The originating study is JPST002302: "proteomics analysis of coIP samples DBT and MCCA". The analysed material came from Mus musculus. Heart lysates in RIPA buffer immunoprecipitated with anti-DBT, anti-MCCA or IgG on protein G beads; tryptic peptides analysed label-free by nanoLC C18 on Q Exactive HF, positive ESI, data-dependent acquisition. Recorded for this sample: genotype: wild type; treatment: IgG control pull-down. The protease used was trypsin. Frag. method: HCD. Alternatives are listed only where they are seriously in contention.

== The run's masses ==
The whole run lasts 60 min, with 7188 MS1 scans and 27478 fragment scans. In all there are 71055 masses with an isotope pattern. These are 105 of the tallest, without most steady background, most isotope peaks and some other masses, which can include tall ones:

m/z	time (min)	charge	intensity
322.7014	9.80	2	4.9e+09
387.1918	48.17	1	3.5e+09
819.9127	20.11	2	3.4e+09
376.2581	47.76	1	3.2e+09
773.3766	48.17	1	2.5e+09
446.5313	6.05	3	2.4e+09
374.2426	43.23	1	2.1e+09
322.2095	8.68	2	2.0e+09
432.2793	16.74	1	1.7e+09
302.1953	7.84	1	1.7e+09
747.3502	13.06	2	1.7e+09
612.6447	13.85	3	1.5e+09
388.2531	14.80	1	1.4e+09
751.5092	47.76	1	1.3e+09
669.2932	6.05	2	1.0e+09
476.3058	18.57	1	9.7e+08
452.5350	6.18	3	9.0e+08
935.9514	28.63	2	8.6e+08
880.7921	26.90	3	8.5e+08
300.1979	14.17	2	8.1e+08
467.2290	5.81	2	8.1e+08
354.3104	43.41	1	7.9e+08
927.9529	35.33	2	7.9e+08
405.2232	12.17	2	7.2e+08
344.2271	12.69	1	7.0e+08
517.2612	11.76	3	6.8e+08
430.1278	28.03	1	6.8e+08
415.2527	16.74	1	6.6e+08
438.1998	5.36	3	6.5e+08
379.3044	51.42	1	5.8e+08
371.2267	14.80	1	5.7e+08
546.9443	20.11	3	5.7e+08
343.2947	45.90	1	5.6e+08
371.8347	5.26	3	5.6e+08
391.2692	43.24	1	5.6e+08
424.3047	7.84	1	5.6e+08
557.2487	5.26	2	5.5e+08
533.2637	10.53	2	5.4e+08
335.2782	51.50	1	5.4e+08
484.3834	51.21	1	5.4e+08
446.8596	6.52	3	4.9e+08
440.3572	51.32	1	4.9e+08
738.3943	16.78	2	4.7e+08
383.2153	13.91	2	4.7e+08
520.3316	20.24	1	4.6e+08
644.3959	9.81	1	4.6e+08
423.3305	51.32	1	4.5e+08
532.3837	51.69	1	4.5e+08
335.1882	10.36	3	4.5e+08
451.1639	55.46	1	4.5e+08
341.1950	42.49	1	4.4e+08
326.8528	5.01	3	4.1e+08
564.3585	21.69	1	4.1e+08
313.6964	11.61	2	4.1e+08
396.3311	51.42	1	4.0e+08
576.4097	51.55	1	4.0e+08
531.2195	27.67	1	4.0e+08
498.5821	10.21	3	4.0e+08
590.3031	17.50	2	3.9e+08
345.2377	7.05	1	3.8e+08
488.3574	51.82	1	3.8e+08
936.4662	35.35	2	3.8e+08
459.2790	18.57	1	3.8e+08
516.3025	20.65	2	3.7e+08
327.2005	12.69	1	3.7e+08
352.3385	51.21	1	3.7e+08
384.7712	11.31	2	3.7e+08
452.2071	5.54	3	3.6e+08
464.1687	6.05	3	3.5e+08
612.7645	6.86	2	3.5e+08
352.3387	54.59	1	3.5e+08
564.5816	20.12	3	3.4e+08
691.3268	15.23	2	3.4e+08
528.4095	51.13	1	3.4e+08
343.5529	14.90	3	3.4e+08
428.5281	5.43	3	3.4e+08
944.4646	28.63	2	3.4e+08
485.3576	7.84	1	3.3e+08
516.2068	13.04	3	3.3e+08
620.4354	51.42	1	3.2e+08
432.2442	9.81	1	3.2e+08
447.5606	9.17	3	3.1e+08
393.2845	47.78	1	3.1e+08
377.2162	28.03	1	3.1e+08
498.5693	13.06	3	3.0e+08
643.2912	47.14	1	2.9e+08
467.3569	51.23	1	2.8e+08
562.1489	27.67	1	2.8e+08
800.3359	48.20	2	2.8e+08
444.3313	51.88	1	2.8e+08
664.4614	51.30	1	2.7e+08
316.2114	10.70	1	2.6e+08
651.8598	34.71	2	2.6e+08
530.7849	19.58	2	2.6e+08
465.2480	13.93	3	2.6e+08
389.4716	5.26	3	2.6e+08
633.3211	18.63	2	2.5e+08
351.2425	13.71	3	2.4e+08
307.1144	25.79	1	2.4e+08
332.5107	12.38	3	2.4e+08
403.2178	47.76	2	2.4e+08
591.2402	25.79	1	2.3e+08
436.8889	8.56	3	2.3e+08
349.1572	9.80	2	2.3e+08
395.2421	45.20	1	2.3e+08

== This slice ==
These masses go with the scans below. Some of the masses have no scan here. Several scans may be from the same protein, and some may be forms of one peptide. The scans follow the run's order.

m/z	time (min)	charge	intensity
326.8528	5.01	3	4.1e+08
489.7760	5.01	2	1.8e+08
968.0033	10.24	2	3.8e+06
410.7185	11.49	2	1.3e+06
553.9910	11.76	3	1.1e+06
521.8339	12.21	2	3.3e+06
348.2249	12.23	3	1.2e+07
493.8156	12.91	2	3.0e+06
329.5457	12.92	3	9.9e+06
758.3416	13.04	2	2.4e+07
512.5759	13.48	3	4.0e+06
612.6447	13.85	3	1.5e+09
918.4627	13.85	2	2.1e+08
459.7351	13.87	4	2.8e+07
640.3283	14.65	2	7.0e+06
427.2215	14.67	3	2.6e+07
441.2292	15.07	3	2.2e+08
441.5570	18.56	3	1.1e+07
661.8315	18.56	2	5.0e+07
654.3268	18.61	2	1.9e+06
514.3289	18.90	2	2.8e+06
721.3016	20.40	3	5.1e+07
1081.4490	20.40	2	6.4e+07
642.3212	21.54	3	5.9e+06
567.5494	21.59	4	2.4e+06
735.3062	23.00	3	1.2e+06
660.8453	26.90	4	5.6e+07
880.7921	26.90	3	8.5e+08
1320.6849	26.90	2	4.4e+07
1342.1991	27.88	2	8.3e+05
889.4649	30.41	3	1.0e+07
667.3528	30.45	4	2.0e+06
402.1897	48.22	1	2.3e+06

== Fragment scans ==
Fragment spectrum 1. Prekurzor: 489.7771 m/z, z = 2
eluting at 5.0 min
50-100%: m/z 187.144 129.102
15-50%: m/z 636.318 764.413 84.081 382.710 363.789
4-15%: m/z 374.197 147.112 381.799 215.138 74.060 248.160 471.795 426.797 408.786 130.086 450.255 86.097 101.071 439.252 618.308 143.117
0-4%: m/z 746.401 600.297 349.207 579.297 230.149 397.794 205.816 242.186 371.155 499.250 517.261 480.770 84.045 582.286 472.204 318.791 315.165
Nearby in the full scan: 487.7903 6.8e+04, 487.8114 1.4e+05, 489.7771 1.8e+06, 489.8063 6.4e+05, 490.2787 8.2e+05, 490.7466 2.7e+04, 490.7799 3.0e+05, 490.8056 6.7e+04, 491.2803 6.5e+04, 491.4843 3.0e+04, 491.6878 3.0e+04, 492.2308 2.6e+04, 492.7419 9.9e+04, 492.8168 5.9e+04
First choice: TLKGETTTK (confidence 99%)
From: Immunoglobulin G-binding protein G (spg, P06654, Streptococcus sp.), a common contaminant
Fragment matches: 74.060 [a(1)], 84.045 [imm. E-H2O], 84.081 [imm. K-NH3], 86.097 [imm. L/I], 129.102 [y(1)-H2O], 130.086 [y(1)-NH3], 147.112 [y(1)], 187.144 [a(2)], 215.138 [b(2)], 230.149 [y(2)-H2O], 242.186 [int(LK)], 248.160 [y(2)], 315.165 [int(KGE)], 349.207 [y(3)], 374.197 [y(7)-NH3(2+)], 382.710 [y(7)(2+)], 439.252 [y(8)(2+)], 450.255 [y(4)], 480.770 [p-H2O(2+)], 579.297 [y(5)], 618.308 [y(6)-H2O], 636.318 [y(6)], 746.401 [y(7)-H2O], 764.413 [y(7)]

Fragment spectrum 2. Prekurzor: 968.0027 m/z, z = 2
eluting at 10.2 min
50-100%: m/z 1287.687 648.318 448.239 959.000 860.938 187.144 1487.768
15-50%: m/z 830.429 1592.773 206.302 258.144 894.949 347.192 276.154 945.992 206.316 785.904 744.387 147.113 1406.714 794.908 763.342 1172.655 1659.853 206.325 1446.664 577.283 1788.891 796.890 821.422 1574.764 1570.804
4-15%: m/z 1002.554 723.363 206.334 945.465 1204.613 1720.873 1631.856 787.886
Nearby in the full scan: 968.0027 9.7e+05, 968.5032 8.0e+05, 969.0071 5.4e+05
First choice: not identified

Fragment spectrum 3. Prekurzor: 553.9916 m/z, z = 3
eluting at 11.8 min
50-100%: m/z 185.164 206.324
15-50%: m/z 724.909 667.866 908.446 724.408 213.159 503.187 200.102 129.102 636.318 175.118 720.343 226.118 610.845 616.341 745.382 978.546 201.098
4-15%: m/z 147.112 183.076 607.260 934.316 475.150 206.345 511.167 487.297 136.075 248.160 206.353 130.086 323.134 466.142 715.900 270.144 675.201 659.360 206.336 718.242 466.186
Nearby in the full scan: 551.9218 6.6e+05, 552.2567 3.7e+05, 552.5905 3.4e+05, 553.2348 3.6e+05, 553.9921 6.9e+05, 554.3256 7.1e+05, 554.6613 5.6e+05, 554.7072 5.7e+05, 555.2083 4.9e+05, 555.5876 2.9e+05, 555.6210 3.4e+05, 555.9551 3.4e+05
Relative to scan 1, the neutral mass is about 681.41 Da heavier. The peaks in common include scan 1's y(1), y(2) and y(6).
First choice: LVINGK[Carbamidomethyl]TLKGETTTK (confidence 70%)
From: Immunoglobulin G-binding protein G (spg, P06654, Streptococcus sp.), a common contaminant, if the peptide is right
Fragment matches: 129.102 [y(1)-H2O], 130.086 [y(1)-NH3], 147.112 [y(1)], 185.164 [a(2)], 213.159 [b(2)], 248.160 [y(2)], 610.845 [y(11)(2+)], 636.318 [y(6)], 667.866 [y(12)(2+)], 715.900 [y(13)-NH3(2+)], 724.408 [y(13)(2+)], 724.909 [y(13)(2+) 13C], 978.546 [y(9)]

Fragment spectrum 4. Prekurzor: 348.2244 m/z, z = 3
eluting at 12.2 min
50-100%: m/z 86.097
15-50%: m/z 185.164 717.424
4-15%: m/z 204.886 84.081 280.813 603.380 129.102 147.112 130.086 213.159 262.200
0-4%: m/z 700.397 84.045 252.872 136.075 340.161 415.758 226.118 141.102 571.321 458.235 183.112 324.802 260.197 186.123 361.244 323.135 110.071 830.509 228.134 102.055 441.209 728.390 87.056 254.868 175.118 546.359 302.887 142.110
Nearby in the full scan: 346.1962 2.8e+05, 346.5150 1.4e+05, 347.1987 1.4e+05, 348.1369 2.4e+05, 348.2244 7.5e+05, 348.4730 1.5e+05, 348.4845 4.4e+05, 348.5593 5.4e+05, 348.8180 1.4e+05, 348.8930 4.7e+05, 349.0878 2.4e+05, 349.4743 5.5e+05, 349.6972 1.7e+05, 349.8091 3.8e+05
First choice: LVINGK[Carbamidomethyl]TLK (confidence 90%)
From: Immunoglobulin G-binding protein G (spg, P06654, Streptococcus sp.), a common contaminant
Fragment matches: 84.081 [imm. K-NH3], 86.097 [imm. L/I], 87.056 [imm. N], 129.102 [y(1)-H2O], 130.086 [y(1)-NH3], 147.112 [y(1)], 185.164 [a(2)], 213.159 [b(2)], 228.134 [int(IN)], 260.197 [y(2)], 361.244 [y(3)], 415.758 [y(7)(2+)], 458.235 [int(NGK[Carbamidomethyl]T)], 546.359 [y(4)], 603.380 [y(5)], 700.397 [y(6)-NH3], 717.424 [y(6)], 830.509 [y(7)]

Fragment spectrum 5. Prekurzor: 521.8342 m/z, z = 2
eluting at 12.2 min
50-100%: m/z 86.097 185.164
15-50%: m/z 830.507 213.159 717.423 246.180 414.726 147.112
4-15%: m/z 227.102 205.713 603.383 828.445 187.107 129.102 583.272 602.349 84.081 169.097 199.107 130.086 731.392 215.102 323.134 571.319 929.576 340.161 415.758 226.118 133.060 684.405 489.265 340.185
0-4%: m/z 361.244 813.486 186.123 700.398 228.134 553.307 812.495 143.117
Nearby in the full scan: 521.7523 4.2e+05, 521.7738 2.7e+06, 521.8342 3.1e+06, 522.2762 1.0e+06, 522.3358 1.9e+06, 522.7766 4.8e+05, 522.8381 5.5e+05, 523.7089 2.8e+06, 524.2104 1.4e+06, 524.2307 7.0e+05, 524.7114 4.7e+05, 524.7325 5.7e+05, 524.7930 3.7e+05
Same neutral mass as scan 4, at another charge and at about the same time. The peaks in common include that scan's b(2), y(1), y(3), y(5), y(6), y(7) and y(7)(2+).
First choice: LVINGK[Carbamidomethyl]TLK (confidence 75%)
From: Immunoglobulin G-binding protein G (spg, P06654, Streptococcus sp.), a common contaminant, if the peptide is right
Fragment matches: 84.081 [imm. K-NH3], 86.097 [imm. L/I], 129.102 [y(1)-H2O], 130.086 [y(1)-NH3], 147.112 [y(1)], 185.164 [a(2)], 213.159 [b(2)], 228.134 [int(IN)], 361.244 [y(3)], 415.758 [y(7)(2+)], 603.383 [y(5)], 700.398 [y(6)-NH3], 717.423 [y(6)], 812.495 [y(7)-H2O], 813.486 [y(7)-NH3], 830.507 [y(7)], 929.576 [y(8)]

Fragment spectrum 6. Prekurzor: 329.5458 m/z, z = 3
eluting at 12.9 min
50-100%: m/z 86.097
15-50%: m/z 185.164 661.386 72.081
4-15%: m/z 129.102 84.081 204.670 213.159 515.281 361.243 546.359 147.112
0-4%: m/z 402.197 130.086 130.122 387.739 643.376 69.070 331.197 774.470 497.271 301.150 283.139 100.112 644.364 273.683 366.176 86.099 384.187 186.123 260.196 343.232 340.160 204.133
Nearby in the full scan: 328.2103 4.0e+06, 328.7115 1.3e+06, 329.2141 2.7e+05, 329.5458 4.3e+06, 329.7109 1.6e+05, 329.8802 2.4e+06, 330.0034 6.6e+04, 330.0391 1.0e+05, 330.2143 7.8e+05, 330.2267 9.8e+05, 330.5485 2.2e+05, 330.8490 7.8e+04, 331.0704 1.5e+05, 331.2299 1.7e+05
Against scan 4, this peptide measures about 56.04 Da lighter. Shared peaks include that scan's b(2), y(1), y(2) and y(3). Shifted by that mass, divided by the ion's charge: that scan's y(6) to 661.386, y(7) to 774.470, y(7)(2+) to 387.739.
First choice: LVIN[Deamidated]GKTLK (confidence 99%)
From: Immunoglobulin G-binding protein G (spg, P06654, Streptococcus sp.), a common contaminant
Fragment matches: 72.081 [imm. V], 84.081 [imm. K-NH3], 86.097 [imm. L/I], 129.102 [y(1)-H2O], 130.086 [y(1)-NH3], 147.112 [y(1)], 185.164 [a(2)], 186.123 [int(GK)], 213.159 [b(2)], 260.196 [y(2)], 273.683 [y(5)(2+)], 301.150 [int(N[Deamidated]GK)], 331.197 [y(6)(2+)], 343.232 [y(3)-H2O], 361.243 [y(3)], 387.739 [y(7)(2+)], 402.197 [int(N[Deamidated]GKT)], 546.359 [y(5)], 643.376 [y(6)-H2O], 644.364 [y(6)-NH3], 661.386 [y(6)], 774.470 [y(7)]

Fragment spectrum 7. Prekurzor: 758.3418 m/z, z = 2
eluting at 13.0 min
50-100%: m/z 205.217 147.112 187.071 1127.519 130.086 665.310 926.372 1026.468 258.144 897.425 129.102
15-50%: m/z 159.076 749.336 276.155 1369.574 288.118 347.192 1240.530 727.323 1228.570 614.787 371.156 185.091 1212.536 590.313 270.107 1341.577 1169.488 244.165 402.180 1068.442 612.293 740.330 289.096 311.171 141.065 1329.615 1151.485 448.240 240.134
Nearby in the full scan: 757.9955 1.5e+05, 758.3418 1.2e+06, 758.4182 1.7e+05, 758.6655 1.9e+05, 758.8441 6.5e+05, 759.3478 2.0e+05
First choice: unidentified

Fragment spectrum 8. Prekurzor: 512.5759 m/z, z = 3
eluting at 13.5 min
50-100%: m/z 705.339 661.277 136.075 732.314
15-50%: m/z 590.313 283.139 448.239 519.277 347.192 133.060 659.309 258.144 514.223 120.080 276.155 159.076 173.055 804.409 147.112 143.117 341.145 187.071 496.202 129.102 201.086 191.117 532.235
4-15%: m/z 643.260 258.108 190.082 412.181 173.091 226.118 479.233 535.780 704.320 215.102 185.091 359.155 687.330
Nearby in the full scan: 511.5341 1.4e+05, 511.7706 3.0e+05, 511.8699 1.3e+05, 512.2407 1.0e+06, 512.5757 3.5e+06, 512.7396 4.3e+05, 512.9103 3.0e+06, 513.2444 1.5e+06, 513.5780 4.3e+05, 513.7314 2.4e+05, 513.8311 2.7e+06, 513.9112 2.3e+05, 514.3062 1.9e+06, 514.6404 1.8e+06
First choice: [Acetyl]-GETTTEAVDAATAEK (confidence 40%)
From: Immunoglobulin G-binding protein G (spg, P06654, Streptococcus sp.), a common contaminant, if the peptide is right
Fragment matches: 129.102 [y(1)-H2O], 147.112 [y(1)], 159.076 [int(DA-CO)], 173.091 [int(AT)], 187.071 [int(DA)], 201.086 [a(2)], 215.102 [int(VD)], 258.108 [int(DAA)], 258.144 [y(2)-H2O], 276.155 [y(2)], 347.192 [y(3)], 359.155 [int(DAAT)], 448.239 [y(4)], 519.277 [y(5)], 590.313 [y(6)], 643.260 [b(6)-H2O], 687.330 [y(7)-H2O], 705.339 [y(7)], 804.409 [y(8)]

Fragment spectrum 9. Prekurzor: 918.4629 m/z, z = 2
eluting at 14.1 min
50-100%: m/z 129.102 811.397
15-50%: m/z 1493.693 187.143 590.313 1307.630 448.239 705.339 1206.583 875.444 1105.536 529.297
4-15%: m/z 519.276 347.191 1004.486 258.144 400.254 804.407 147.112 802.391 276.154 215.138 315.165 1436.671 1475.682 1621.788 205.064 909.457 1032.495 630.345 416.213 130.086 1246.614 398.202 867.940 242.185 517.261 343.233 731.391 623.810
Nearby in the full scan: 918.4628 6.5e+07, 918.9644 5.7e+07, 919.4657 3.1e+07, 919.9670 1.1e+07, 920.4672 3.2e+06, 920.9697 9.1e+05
First choice: TLKGETTTEAVDAATAEK (confidence 99%)
From: Immunoglobulin G-binding protein G (spg, P06654, Streptococcus sp.), a common contaminant
Fragment matches: 129.102 [y(1)-H2O], 130.086 [y(1)-NH3], 147.112 [y(1)], 187.143 [a(2)], 215.138 [b(2)], 242.185 [int(LK)], 258.144 [y(2)-H2O], 276.154 [y(2)], 315.165 [int(KGE)], 343.233 [b(3)], 347.191 [y(3)], 400.254 [b(4)], 416.213 [int(KGET)], 448.239 [y(4)], 519.276 [y(5)], 529.297 [b(5)], 590.313 [y(6)], 623.810 [b(12)(2+)], 630.345 [b(6)], 705.339 [y(7)], 731.391 [b(7)], 802.391 [y(16)-H2O(2+)], 804.407 [y(8)], 811.397 [y(16)(2+)], 867.940 [y(17)(2+)], 875.444 [y(9)], 909.457 [p-H2O(2+)], 1004.486 [y(10)], 1105.536 [y(11)], 1206.583 [y(12)], 1246.614 [b(12)], 1307.630 [y(13)], 1436.671 [y(14)], 1475.682 [y(15)-H2O], 1493.693 [y(15)], 1621.788 [y(16)]

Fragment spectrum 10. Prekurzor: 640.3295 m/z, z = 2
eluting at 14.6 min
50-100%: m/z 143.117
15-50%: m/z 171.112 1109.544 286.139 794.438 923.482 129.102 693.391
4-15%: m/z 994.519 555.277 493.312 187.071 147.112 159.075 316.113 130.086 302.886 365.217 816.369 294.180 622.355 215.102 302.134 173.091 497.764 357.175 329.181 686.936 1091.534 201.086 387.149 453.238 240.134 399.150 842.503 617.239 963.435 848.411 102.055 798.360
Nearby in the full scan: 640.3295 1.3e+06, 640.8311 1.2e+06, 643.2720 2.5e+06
First choice: AVDAETAEKAFK (confidence 99%)
From: Immunoglobulin G-binding protein G (spg, P06654, Streptococcus sp.), a common contaminant
Fragment matches: 102.055 [imm. E], 129.102 [y(1)-H2O], 130.086 [y(1)-NH3], 143.117 [a(2)], 147.112 [y(1)], 159.075 [int(DA-CO)], 171.112 [b(2)], 173.091 [int(TA)], 187.071 [int(DA)], 201.086 [int(AE)], 215.102 [int(VD)], 286.139 [b(3)], 294.180 [y(2)], 302.134 [int(AET)], 316.113 [int(DAE)], 329.181 [a(4)], 357.175 [b(4)], 365.217 [y(3)], 453.238 [y(8)-H2O(2+)], 493.312 [y(4)], 497.764 [y(9)(2+)], 555.277 [y(10)(2+)], 622.355 [y(5)], 693.391 [y(6)], 794.438 [y(7)], 923.482 [y(8)], 994.519 [y(9)], 1091.534 [y(10)-H2O], 1109.544 [y(10)]

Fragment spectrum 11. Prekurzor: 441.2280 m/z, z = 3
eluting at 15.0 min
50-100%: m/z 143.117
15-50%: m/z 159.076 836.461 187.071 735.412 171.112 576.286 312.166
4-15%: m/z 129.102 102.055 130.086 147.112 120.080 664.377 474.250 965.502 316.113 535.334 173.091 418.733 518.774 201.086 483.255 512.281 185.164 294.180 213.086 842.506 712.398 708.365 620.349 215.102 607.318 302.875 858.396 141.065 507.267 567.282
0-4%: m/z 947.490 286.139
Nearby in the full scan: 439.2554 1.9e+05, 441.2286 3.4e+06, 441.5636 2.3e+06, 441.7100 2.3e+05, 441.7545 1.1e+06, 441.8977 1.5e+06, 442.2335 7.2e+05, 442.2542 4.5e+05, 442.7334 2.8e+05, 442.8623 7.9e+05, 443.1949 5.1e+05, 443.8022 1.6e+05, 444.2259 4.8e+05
First choice: no confident match

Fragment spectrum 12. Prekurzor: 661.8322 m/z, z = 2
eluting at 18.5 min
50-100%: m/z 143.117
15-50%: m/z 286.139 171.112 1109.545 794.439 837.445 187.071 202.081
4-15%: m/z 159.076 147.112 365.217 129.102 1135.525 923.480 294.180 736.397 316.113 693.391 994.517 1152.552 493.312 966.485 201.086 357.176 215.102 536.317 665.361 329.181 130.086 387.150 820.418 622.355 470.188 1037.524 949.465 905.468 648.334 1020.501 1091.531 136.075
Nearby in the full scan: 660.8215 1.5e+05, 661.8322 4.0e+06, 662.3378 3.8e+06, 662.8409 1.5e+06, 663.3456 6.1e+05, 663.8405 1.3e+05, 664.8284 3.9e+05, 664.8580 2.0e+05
Relative to scan 10, the neutral mass is about 43.01 Da heavier. Shared peaks include that scan's b(2), b(3), b(4), y(1), y(2) and y(3). Shifted by that mass: that scan's y(4) to 536.317, y(5) to 665.361, y(6) to 736.397, y(7) to 837.445, y(8) to 966.485.
First choice: AVDAETAEK[Carbamyl]AFK (confidence 85%)
From: Immunoglobulin G-binding protein G (spg, P06654, Streptococcus sp.), a common contaminant
Fragment matches: 129.102 [y(1)-H2O], 130.086 [y(1)-NH3], 143.117 [a(2)], 147.112 [y(1)], 159.076 [int(DA-CO)], 171.112 [b(2)], 187.071 [int(DA)], 201.086 [int(AE)], 215.102 [int(VD)], 286.139 [b(3)], 294.180 [y(2)], 316.113 [int(DAE)], 329.181 [a(4)], 357.176 [b(4)], 365.217 [y(3)], 536.317 [y(4)], 648.334 [y(5)-NH3], 665.361 [y(5)], 736.397 [y(6)], 820.418 [y(7)-NH3], 837.445 [y(7)], 949.465 [y(8)-NH3], 966.485 [y(8)], 1020.501 [y(9)-NH3], 1037.524 [y(9)], 1135.525 [y(10)-NH3], 1152.552 [y(10)]

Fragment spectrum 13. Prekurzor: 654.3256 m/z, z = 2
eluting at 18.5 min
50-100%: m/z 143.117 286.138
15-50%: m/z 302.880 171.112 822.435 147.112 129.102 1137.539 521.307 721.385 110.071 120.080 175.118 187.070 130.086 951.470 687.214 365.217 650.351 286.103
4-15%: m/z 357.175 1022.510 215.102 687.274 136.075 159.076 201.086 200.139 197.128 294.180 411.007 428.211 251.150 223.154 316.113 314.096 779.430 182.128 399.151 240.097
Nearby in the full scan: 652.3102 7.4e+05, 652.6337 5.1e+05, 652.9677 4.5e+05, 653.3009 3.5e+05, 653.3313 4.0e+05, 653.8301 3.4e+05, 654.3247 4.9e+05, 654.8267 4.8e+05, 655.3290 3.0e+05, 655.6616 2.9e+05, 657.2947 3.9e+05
Compared with scan 10, the neutral mass is about 27.99 Da heavier. Recurring here: that scan's b(2), b(3), b(4), y(1), y(2) and y(3). Shifted by that mass: that scan's y(4) to 521.307, y(5) to 650.351, y(6) to 721.385, y(7) to 822.435, y(8) to 951.470.
First choice: AVDAETAEK[Formyl]AFK (confidence 90%)
From: Immunoglobulin G-binding protein G (spg, P06654, Streptococcus sp.), a common contaminant
Fragment matches: 120.080 [imm. F], 129.102 [y(1)-H2O], 130.086 [y(1)-NH3], 143.117 [a(2)], 147.112 [y(1)], 159.076 [int(DA-CO)], 171.112 [b(2)], 187.070 [int(DA)], 201.086 [int(AE)], 215.102 [int(VD)], 286.138 [b(3)], 294.180 [y(2)], 316.113 [int(DAE)], 357.175 [b(4)], 365.217 [y(3)], 428.211 [int(AEK[Formyl]A)], 521.307 [y(4)], 650.351 [y(5)], 721.385 [y(6)], 822.435 [y(7)], 951.470 [y(8)], 1022.510 [y(9)], 1137.539 [y(10)]

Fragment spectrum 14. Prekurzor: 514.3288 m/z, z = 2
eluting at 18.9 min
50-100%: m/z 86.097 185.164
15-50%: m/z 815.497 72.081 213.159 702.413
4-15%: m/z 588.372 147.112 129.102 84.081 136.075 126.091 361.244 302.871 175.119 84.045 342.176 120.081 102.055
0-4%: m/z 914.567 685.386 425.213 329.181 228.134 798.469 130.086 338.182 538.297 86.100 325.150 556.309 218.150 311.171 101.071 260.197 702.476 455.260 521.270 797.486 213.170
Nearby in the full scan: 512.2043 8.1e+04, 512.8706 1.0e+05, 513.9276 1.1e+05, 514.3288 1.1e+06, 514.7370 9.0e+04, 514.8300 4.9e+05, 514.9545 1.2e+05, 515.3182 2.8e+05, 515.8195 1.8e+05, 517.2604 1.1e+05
Relative to scan 4, this peptide measures about 15.01 Da lighter. Shared peaks include that scan's b(2), y(1), y(2) and y(3). Moved by the same mass: scan 4's y(5) to 588.372, y(6) to 702.413, y(7) to 815.497.
First choice: LVINGK[Acetyl]TLK (confidence 90%)
From: Immunoglobulin G-binding protein G (spg, P06654, Streptococcus sp.), a common contaminant
Fragment matches: 72.081 [imm. V], 84.081 [imm. K-NH3], 86.097 [imm. L/I], 126.091 [imm. K(ac)-NH3], 129.102 [y(1)-H2O], 130.086 [y(1)-NH3], 147.112 [y(1)], 185.164 [a(2)], 213.159 [b(2)], 228.134 [int(IN)], 260.197 [y(2)], 311.171 [int(GK[Acetyl]T-H2O)], 329.181 [int(GK[Acetyl]T)], 342.176 [int(NGK[Acetyl])], 361.244 [y(3)], 455.260 [int(INGK[Acetyl])], 588.372 [y(5)], 685.386 [y(6)-NH3], 702.413 [y(6)], 797.486 [y(7)-H2O], 798.469 [y(7)-NH3], 815.497 [y(7)], 914.567 [y(8)]

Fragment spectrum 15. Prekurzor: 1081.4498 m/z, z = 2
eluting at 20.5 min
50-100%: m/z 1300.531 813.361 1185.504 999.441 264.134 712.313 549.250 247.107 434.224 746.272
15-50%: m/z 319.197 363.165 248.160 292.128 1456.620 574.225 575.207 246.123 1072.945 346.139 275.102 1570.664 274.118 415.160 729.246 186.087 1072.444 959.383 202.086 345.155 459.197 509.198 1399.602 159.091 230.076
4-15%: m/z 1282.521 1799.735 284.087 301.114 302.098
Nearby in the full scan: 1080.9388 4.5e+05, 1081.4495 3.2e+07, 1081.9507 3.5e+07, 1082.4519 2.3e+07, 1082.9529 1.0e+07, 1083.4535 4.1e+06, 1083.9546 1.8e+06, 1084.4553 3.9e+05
First choice: QYANDNGVDGEWTYDDATK (confidence 99%)
From: Immunoglobulin G-binding protein G (spg, P06654, Streptococcus sp.), a common contaminant
Fragment matches: 159.091 [imm. W], 186.087 [int(AN)], 230.076 [int(ND)], 248.160 [y(2)], 264.134 [a(2)], 274.118 [b(2)-H2O], 275.102 [b(2)-NH3], 284.087 [int(DGE-H2O)], 292.128 [b(2)], 301.114 [int(AND)], 302.098 [int(DGE)], 319.197 [y(3)], 345.155 [b(3)-H2O], 346.139 [b(3)-NH3], 363.165 [b(3)], 415.160 [int(ANDN)], 434.224 [y(4)], 459.197 [b(4)-H2O], 549.250 [y(5)], 574.225 [b(5)-H2O], 575.207 [b(5)-NH3], 712.313 [y(6)], 746.272 [b(7)-NH3], 813.361 [y(7)], 959.383 [b(9)-H2O], 999.441 [y(8)], 1072.444 [p-H2O(2+)], 1072.945 [p-NH3(2+)], 1185.504 [y(10)], 1282.521 [y(11)-H2O], 1300.531 [y(11)], 1399.602 [y(12)], 1456.620 [y(13)], 1570.664 [y(14)], 1799.735 [y(16)]

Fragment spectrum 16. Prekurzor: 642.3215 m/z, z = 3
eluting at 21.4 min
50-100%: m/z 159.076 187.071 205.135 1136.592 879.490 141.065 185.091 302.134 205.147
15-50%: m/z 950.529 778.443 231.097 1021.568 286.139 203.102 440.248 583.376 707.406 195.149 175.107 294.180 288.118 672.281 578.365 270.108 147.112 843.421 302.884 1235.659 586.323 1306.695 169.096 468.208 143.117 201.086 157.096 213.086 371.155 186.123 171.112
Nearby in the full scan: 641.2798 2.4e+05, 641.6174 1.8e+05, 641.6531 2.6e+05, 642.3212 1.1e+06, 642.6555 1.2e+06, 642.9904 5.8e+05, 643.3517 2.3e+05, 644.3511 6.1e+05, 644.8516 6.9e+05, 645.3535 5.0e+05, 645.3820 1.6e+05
First choice: GETTTEAVDAATAEK[Carbamidomethyl]VFK (confidence 70%)
From: Immunoglobulin G-binding protein G (spg, P06654, Streptococcus sp.), a common contaminant, if the peptide is right
Fragment matches: 143.117 [int(AV-CO)], 147.112 [y(1)], 159.076 [a(2)], 171.112 [int(AV)], 175.107 [int(TT-CO)], 185.091 [int(TT-H2O)], 187.071 [b(2)], 201.086 [int(EA)], 203.102 [int(TT)], 213.086 [int(ET-H2O)], 231.097 [int(ET)], 270.108 [b(3)-H2O], 286.139 [int(AVD)], 288.118 [b(3)], 294.180 [y(2)], 302.134 [int(TEA)], 371.155 [b(4)-H2O], 440.248 [y(7)(2+)], 578.365 [y(4)], 672.281 [b(7)-H2O], 707.406 [y(5)], 778.443 [y(6)], 879.490 [y(7)], 950.529 [y(8)], 1021.568 [y(9)], 1136.592 [y(10)], 1235.659 [y(11)], 1306.695 [y(12)]

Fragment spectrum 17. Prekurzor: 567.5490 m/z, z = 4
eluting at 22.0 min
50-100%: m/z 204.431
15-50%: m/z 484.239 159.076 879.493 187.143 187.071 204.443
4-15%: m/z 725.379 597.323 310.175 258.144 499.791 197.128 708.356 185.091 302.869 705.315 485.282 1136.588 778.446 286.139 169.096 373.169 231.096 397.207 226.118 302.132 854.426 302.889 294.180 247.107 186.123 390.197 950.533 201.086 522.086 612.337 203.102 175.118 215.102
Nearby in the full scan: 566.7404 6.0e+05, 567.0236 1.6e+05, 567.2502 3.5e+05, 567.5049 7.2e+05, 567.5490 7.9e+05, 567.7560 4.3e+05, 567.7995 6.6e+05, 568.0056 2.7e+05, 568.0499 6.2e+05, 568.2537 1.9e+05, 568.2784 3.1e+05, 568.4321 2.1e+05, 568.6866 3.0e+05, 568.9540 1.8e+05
First choice: TLKGETTTEAVDAATAEK[Carbamidomethyl]VFK (confidence 35%)
From: Immunoglobulin G-binding protein G (spg, P06654, Streptococcus sp.), a common contaminant, if the peptide is right
Fragment matches: 187.143 [a(2)], 197.128 [y(3)(2+)], 294.180 [y(2)], 612.337 [b(6)-H2O], 778.446 [y(6)], 879.493 [y(7)], 950.533 [y(8)], 1136.588 [y(10)]

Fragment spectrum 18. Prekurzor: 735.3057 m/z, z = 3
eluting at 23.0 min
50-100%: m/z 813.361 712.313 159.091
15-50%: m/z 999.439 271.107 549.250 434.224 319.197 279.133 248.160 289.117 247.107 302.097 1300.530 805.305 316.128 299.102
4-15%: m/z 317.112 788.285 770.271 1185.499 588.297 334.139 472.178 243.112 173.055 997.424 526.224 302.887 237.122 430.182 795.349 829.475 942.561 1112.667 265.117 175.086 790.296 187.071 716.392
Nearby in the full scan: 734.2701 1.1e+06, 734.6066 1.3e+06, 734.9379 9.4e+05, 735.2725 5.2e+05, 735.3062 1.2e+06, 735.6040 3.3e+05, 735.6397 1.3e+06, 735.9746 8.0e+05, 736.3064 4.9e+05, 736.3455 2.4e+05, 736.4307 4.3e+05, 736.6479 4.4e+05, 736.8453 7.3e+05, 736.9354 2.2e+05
Relative to scan 15, this peptide measures about 42.01 Da heavier. The peaks in common include scan 15's y(3), y(4), y(5), y(6), y(7), y(8), y(10) and y(11). Moved by the same mass: that scan's b(2) to 334.139.
First choice: [Acetyl]-QYANDNGVDGEWTYDDATK (confidence 80%)
From: Immunoglobulin G-binding protein G (spg, P06654, Streptococcus sp.), a common contaminant, if the peptide is right
Fragment matches: 159.091 [imm. W], 173.055 [int(DG)], 187.071 [int(GE)], 237.122 [int(TY-CO)], 247.107 [int(TY-H2O)], 248.160 [y(2)], 265.117 [int(TY)], 302.097 [int(DGE)], 316.128 [b(2)-H2O], 317.112 [b(2)-NH3], 319.197 [y(3)], 334.139 [b(2)], 434.224 [y(4)], 549.250 [y(5)], 712.313 [y(6)], 788.285 [b(7)-NH3], 795.349 [y(7)-H2O], 805.305 [b(7)], 813.361 [y(7)], 999.439 [y(8)], 1185.499 [y(10)], 1300.530 [y(11)]

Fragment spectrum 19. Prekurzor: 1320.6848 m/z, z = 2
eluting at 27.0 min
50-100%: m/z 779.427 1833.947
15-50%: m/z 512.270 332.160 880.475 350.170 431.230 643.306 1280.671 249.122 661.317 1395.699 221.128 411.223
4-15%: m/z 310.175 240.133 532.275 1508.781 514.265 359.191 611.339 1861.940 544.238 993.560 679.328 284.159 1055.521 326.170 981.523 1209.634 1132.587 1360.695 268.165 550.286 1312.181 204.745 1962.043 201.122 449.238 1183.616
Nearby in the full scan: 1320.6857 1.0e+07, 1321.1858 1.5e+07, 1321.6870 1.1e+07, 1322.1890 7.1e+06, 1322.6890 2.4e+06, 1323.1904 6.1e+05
First choice: TFTVTEKPEVIDASELTPAVTTYK (confidence 99%)
From: Immunoglobulin G-binding protein G (spg, P06654, Streptococcus sp.), a common contaminant
Fragment matches: 201.122 [int(TV)], 221.128 [a(2)], 249.122 [b(2)], 268.165 [int(PAV)], 310.175 [y(2)], 326.170 [int(PEV)], 332.160 [b(3)-H2O], 350.170 [b(3)], 359.191 [int(TEK)], 411.223 [y(3)], 431.230 [b(4)-H2O], 449.238 [b(4)], 512.270 [y(4)], 532.275 [b(5)-H2O], 550.286 [b(5)], 611.339 [y(5)], 661.317 [b(6)-H2O], 679.328 [b(6)], 779.427 [y(7)], 880.475 [y(8)], 981.523 [y(18)(2+)], 993.560 [y(9)], 1132.587 [b(10)], 1209.634 [y(11)], 1280.671 [y(12)], 1312.181 [p-NH3(2+)], 1360.695 [b(12)], 1395.699 [y(13)], 1508.781 [y(14)], 1833.947 [y(17)], 1861.940 [b(17)], 1962.043 [y(18)]

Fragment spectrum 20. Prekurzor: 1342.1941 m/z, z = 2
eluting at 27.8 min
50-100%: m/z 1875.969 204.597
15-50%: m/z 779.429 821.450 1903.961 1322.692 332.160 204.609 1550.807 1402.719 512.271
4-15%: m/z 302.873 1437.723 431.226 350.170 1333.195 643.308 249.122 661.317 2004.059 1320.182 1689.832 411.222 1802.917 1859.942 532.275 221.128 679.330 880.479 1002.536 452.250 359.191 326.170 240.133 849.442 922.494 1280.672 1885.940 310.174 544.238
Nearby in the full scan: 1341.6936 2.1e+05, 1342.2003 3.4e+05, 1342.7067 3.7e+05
First choice: TFTVTEK[Carbamyl]PEVIDASELTPAVTTYK (confidence 40%)
From: Immunoglobulin G-binding protein G (spg, P06654, Streptococcus sp.), a common contaminant, if the peptide is right
Fragment matches: 221.128 [a(2)], 249.122 [b(2)], 310.174 [y(2)], 326.170 [int(PEV)], 332.160 [b(3)-H2O], 350.170 [b(3)], 411.222 [y(3)], 431.226 [b(4)-H2O], 512.271 [y(4)], 532.275 [b(5)-H2O], 661.317 [b(6)-H2O], 679.330 [b(6)], 779.429 [y(7)], 880.479 [y(8)], 1280.672 [y(12)], 1333.195 [p-H2O(2+)]

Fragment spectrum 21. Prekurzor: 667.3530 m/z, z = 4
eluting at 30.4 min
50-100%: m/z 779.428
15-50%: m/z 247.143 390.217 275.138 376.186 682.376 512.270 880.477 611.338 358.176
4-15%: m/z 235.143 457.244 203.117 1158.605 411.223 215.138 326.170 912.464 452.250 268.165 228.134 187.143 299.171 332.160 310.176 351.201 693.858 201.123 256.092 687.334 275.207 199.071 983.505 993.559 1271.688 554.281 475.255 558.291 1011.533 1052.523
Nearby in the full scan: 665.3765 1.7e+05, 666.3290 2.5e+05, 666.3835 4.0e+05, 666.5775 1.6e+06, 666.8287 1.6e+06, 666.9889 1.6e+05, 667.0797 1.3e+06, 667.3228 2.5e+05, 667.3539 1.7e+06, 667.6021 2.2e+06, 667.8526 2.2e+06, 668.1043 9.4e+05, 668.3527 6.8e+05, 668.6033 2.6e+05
Relative to scan 19, the neutral mass is about 26.03 Da heavier. The peaks in common include that scan's y(2), y(3), y(4), y(5), y(7), y(8) and y(9). Moved by the same mass: scan 19's b(4) to 475.255, b(10) to 1158.605.
First choice: [Delta:H(2)C(2)]-TFTVTEKPEVIDASELTPAVTTYK (confidence 85%)
From: Immunoglobulin G-binding protein G (spg, P06654, Streptococcus sp.), a common contaminant
Fragment matches: 187.143 [int(LT-CO)], 201.123 [int(TV)], 215.138 [int(LT)], 247.143 [a(2)], 268.165 [int(PAV)], 275.138 [b(2)], 310.176 [y(2)], 326.170 [int(PEV)], 358.176 [b(3)-H2O], 376.186 [b(3)], 390.217 [y(7)(2+)], 411.223 [y(3)], 457.244 [b(4)-H2O], 475.255 [b(4)], 512.270 [y(4)], 554.281 [int(PEVID)], 558.291 [b(5)-H2O], 611.338 [y(5)], 682.376 [y(6)], 687.334 [b(6)-H2O], 693.858 [b(12)(2+)], 779.428 [y(7)], 880.477 [y(8)], 993.559 [y(9)], 1158.605 [b(10)], 1271.688 [b(11)]

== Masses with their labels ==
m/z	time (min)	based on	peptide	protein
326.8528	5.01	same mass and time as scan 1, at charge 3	TLKGETTTK	spg of Streptococcus sp., a contaminant
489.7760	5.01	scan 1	TLKGETTTK	spg of Streptococcus sp., a contaminant
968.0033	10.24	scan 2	unknown	-
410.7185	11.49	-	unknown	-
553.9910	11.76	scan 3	LVINGK[Carbamidomethyl]TLKGETTTK (uncertain)	spg of Streptococcus sp., a contaminant, if the peptide is right
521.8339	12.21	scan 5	LVINGK[Carbamidomethyl]TLK (uncertain)	spg of Streptococcus sp., a contaminant, if the peptide is right
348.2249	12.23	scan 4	LVINGK[Carbamidomethyl]TLK	spg of Streptococcus sp., a contaminant
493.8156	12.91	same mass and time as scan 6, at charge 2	LVIN[Deamidated]GKTLK	spg of Streptococcus sp., a contaminant
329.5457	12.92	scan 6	LVIN[Deamidated]GKTLK	spg of Streptococcus sp., a contaminant
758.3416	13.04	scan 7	unknown	-
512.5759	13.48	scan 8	[Acetyl]-GETTTEAVDAATAEK (only a guess)	spg of Streptococcus sp., a contaminant, if the peptide is right
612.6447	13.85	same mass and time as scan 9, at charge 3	TLKGETTTEAVDAATAEK	spg of Streptococcus sp., a contaminant
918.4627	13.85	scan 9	TLKGETTTEAVDAATAEK	spg of Streptococcus sp., a contaminant
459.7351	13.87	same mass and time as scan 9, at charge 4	TLKGETTTEAVDAATAEK	spg of Streptococcus sp., a contaminant
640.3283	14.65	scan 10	AVDAETAEKAFK	spg of Streptococcus sp., a contaminant
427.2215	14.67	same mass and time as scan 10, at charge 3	AVDAETAEKAFK	spg of Streptococcus sp., a contaminant
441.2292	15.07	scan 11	unknown	-
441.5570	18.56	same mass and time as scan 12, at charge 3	AVDAETAEK[Carbamyl]AFK	spg of Streptococcus sp., a contaminant
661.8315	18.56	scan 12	AVDAETAEK[Carbamyl]AFK	spg of Streptococcus sp., a contaminant
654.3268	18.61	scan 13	AVDAETAEK[Formyl]AFK	spg of Streptococcus sp., a contaminant
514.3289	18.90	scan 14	LVINGK[Acetyl]TLK	spg of Streptococcus sp., a contaminant
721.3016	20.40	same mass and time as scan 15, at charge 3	QYANDNGVDGEWTYDDATK	spg of Streptococcus sp., a contaminant
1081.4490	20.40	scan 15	QYANDNGVDGEWTYDDATK	spg of Streptococcus sp., a contaminant
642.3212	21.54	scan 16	GETTTEAVDAATAEK[Carbamidomethyl]VFK (uncertain)	spg of Streptococcus sp., a contaminant, if the peptide is right
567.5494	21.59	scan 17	TLKGETTTEAVDAATAEK[Carbamidomethyl]VFK (only a guess)	spg of Streptococcus sp., a contaminant, if the peptide is right
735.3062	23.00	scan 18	[Acetyl]-QYANDNGVDGEWTYDDATK (uncertain)	spg of Streptococcus sp., a contaminant, if the peptide is right
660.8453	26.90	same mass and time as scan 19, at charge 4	TFTVTEKPEVIDASELTPAVTTYK	spg of Streptococcus sp., a contaminant
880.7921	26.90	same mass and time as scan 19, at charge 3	TFTVTEKPEVIDASELTPAVTTYK	spg of Streptococcus sp., a contaminant
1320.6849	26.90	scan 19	TFTVTEKPEVIDASELTPAVTTYK	spg of Streptococcus sp., a contaminant
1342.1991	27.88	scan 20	TFTVTEK[Carbamyl]PEVIDASELTPAVTTYK (only a guess)	spg of Streptococcus sp., a contaminant, if the peptide is right
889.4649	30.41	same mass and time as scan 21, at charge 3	[Delta:H(2)C(2)]-TFTVTEKPEVIDASELTPAVTTYK	spg of Streptococcus sp., a contaminant
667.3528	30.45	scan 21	[Delta:H(2)C(2)]-TFTVTEKPEVIDASELTPAVTTYK	spg of Streptococcus sp., a contaminant
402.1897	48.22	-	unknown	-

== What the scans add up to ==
- Scans 1, 4, 6, 9, 10, 12, 13, 14, 15, 19 and 21: 6 peptides of Immunoglobulin G-binding protein G (spg, P06654, Streptococcus sp.), a common contaminant. These scans cover residues 237-254 and 258-327 of its 448 residues. Scans 3, 5, 8, 16, 17, 18 and 20 may belong here too.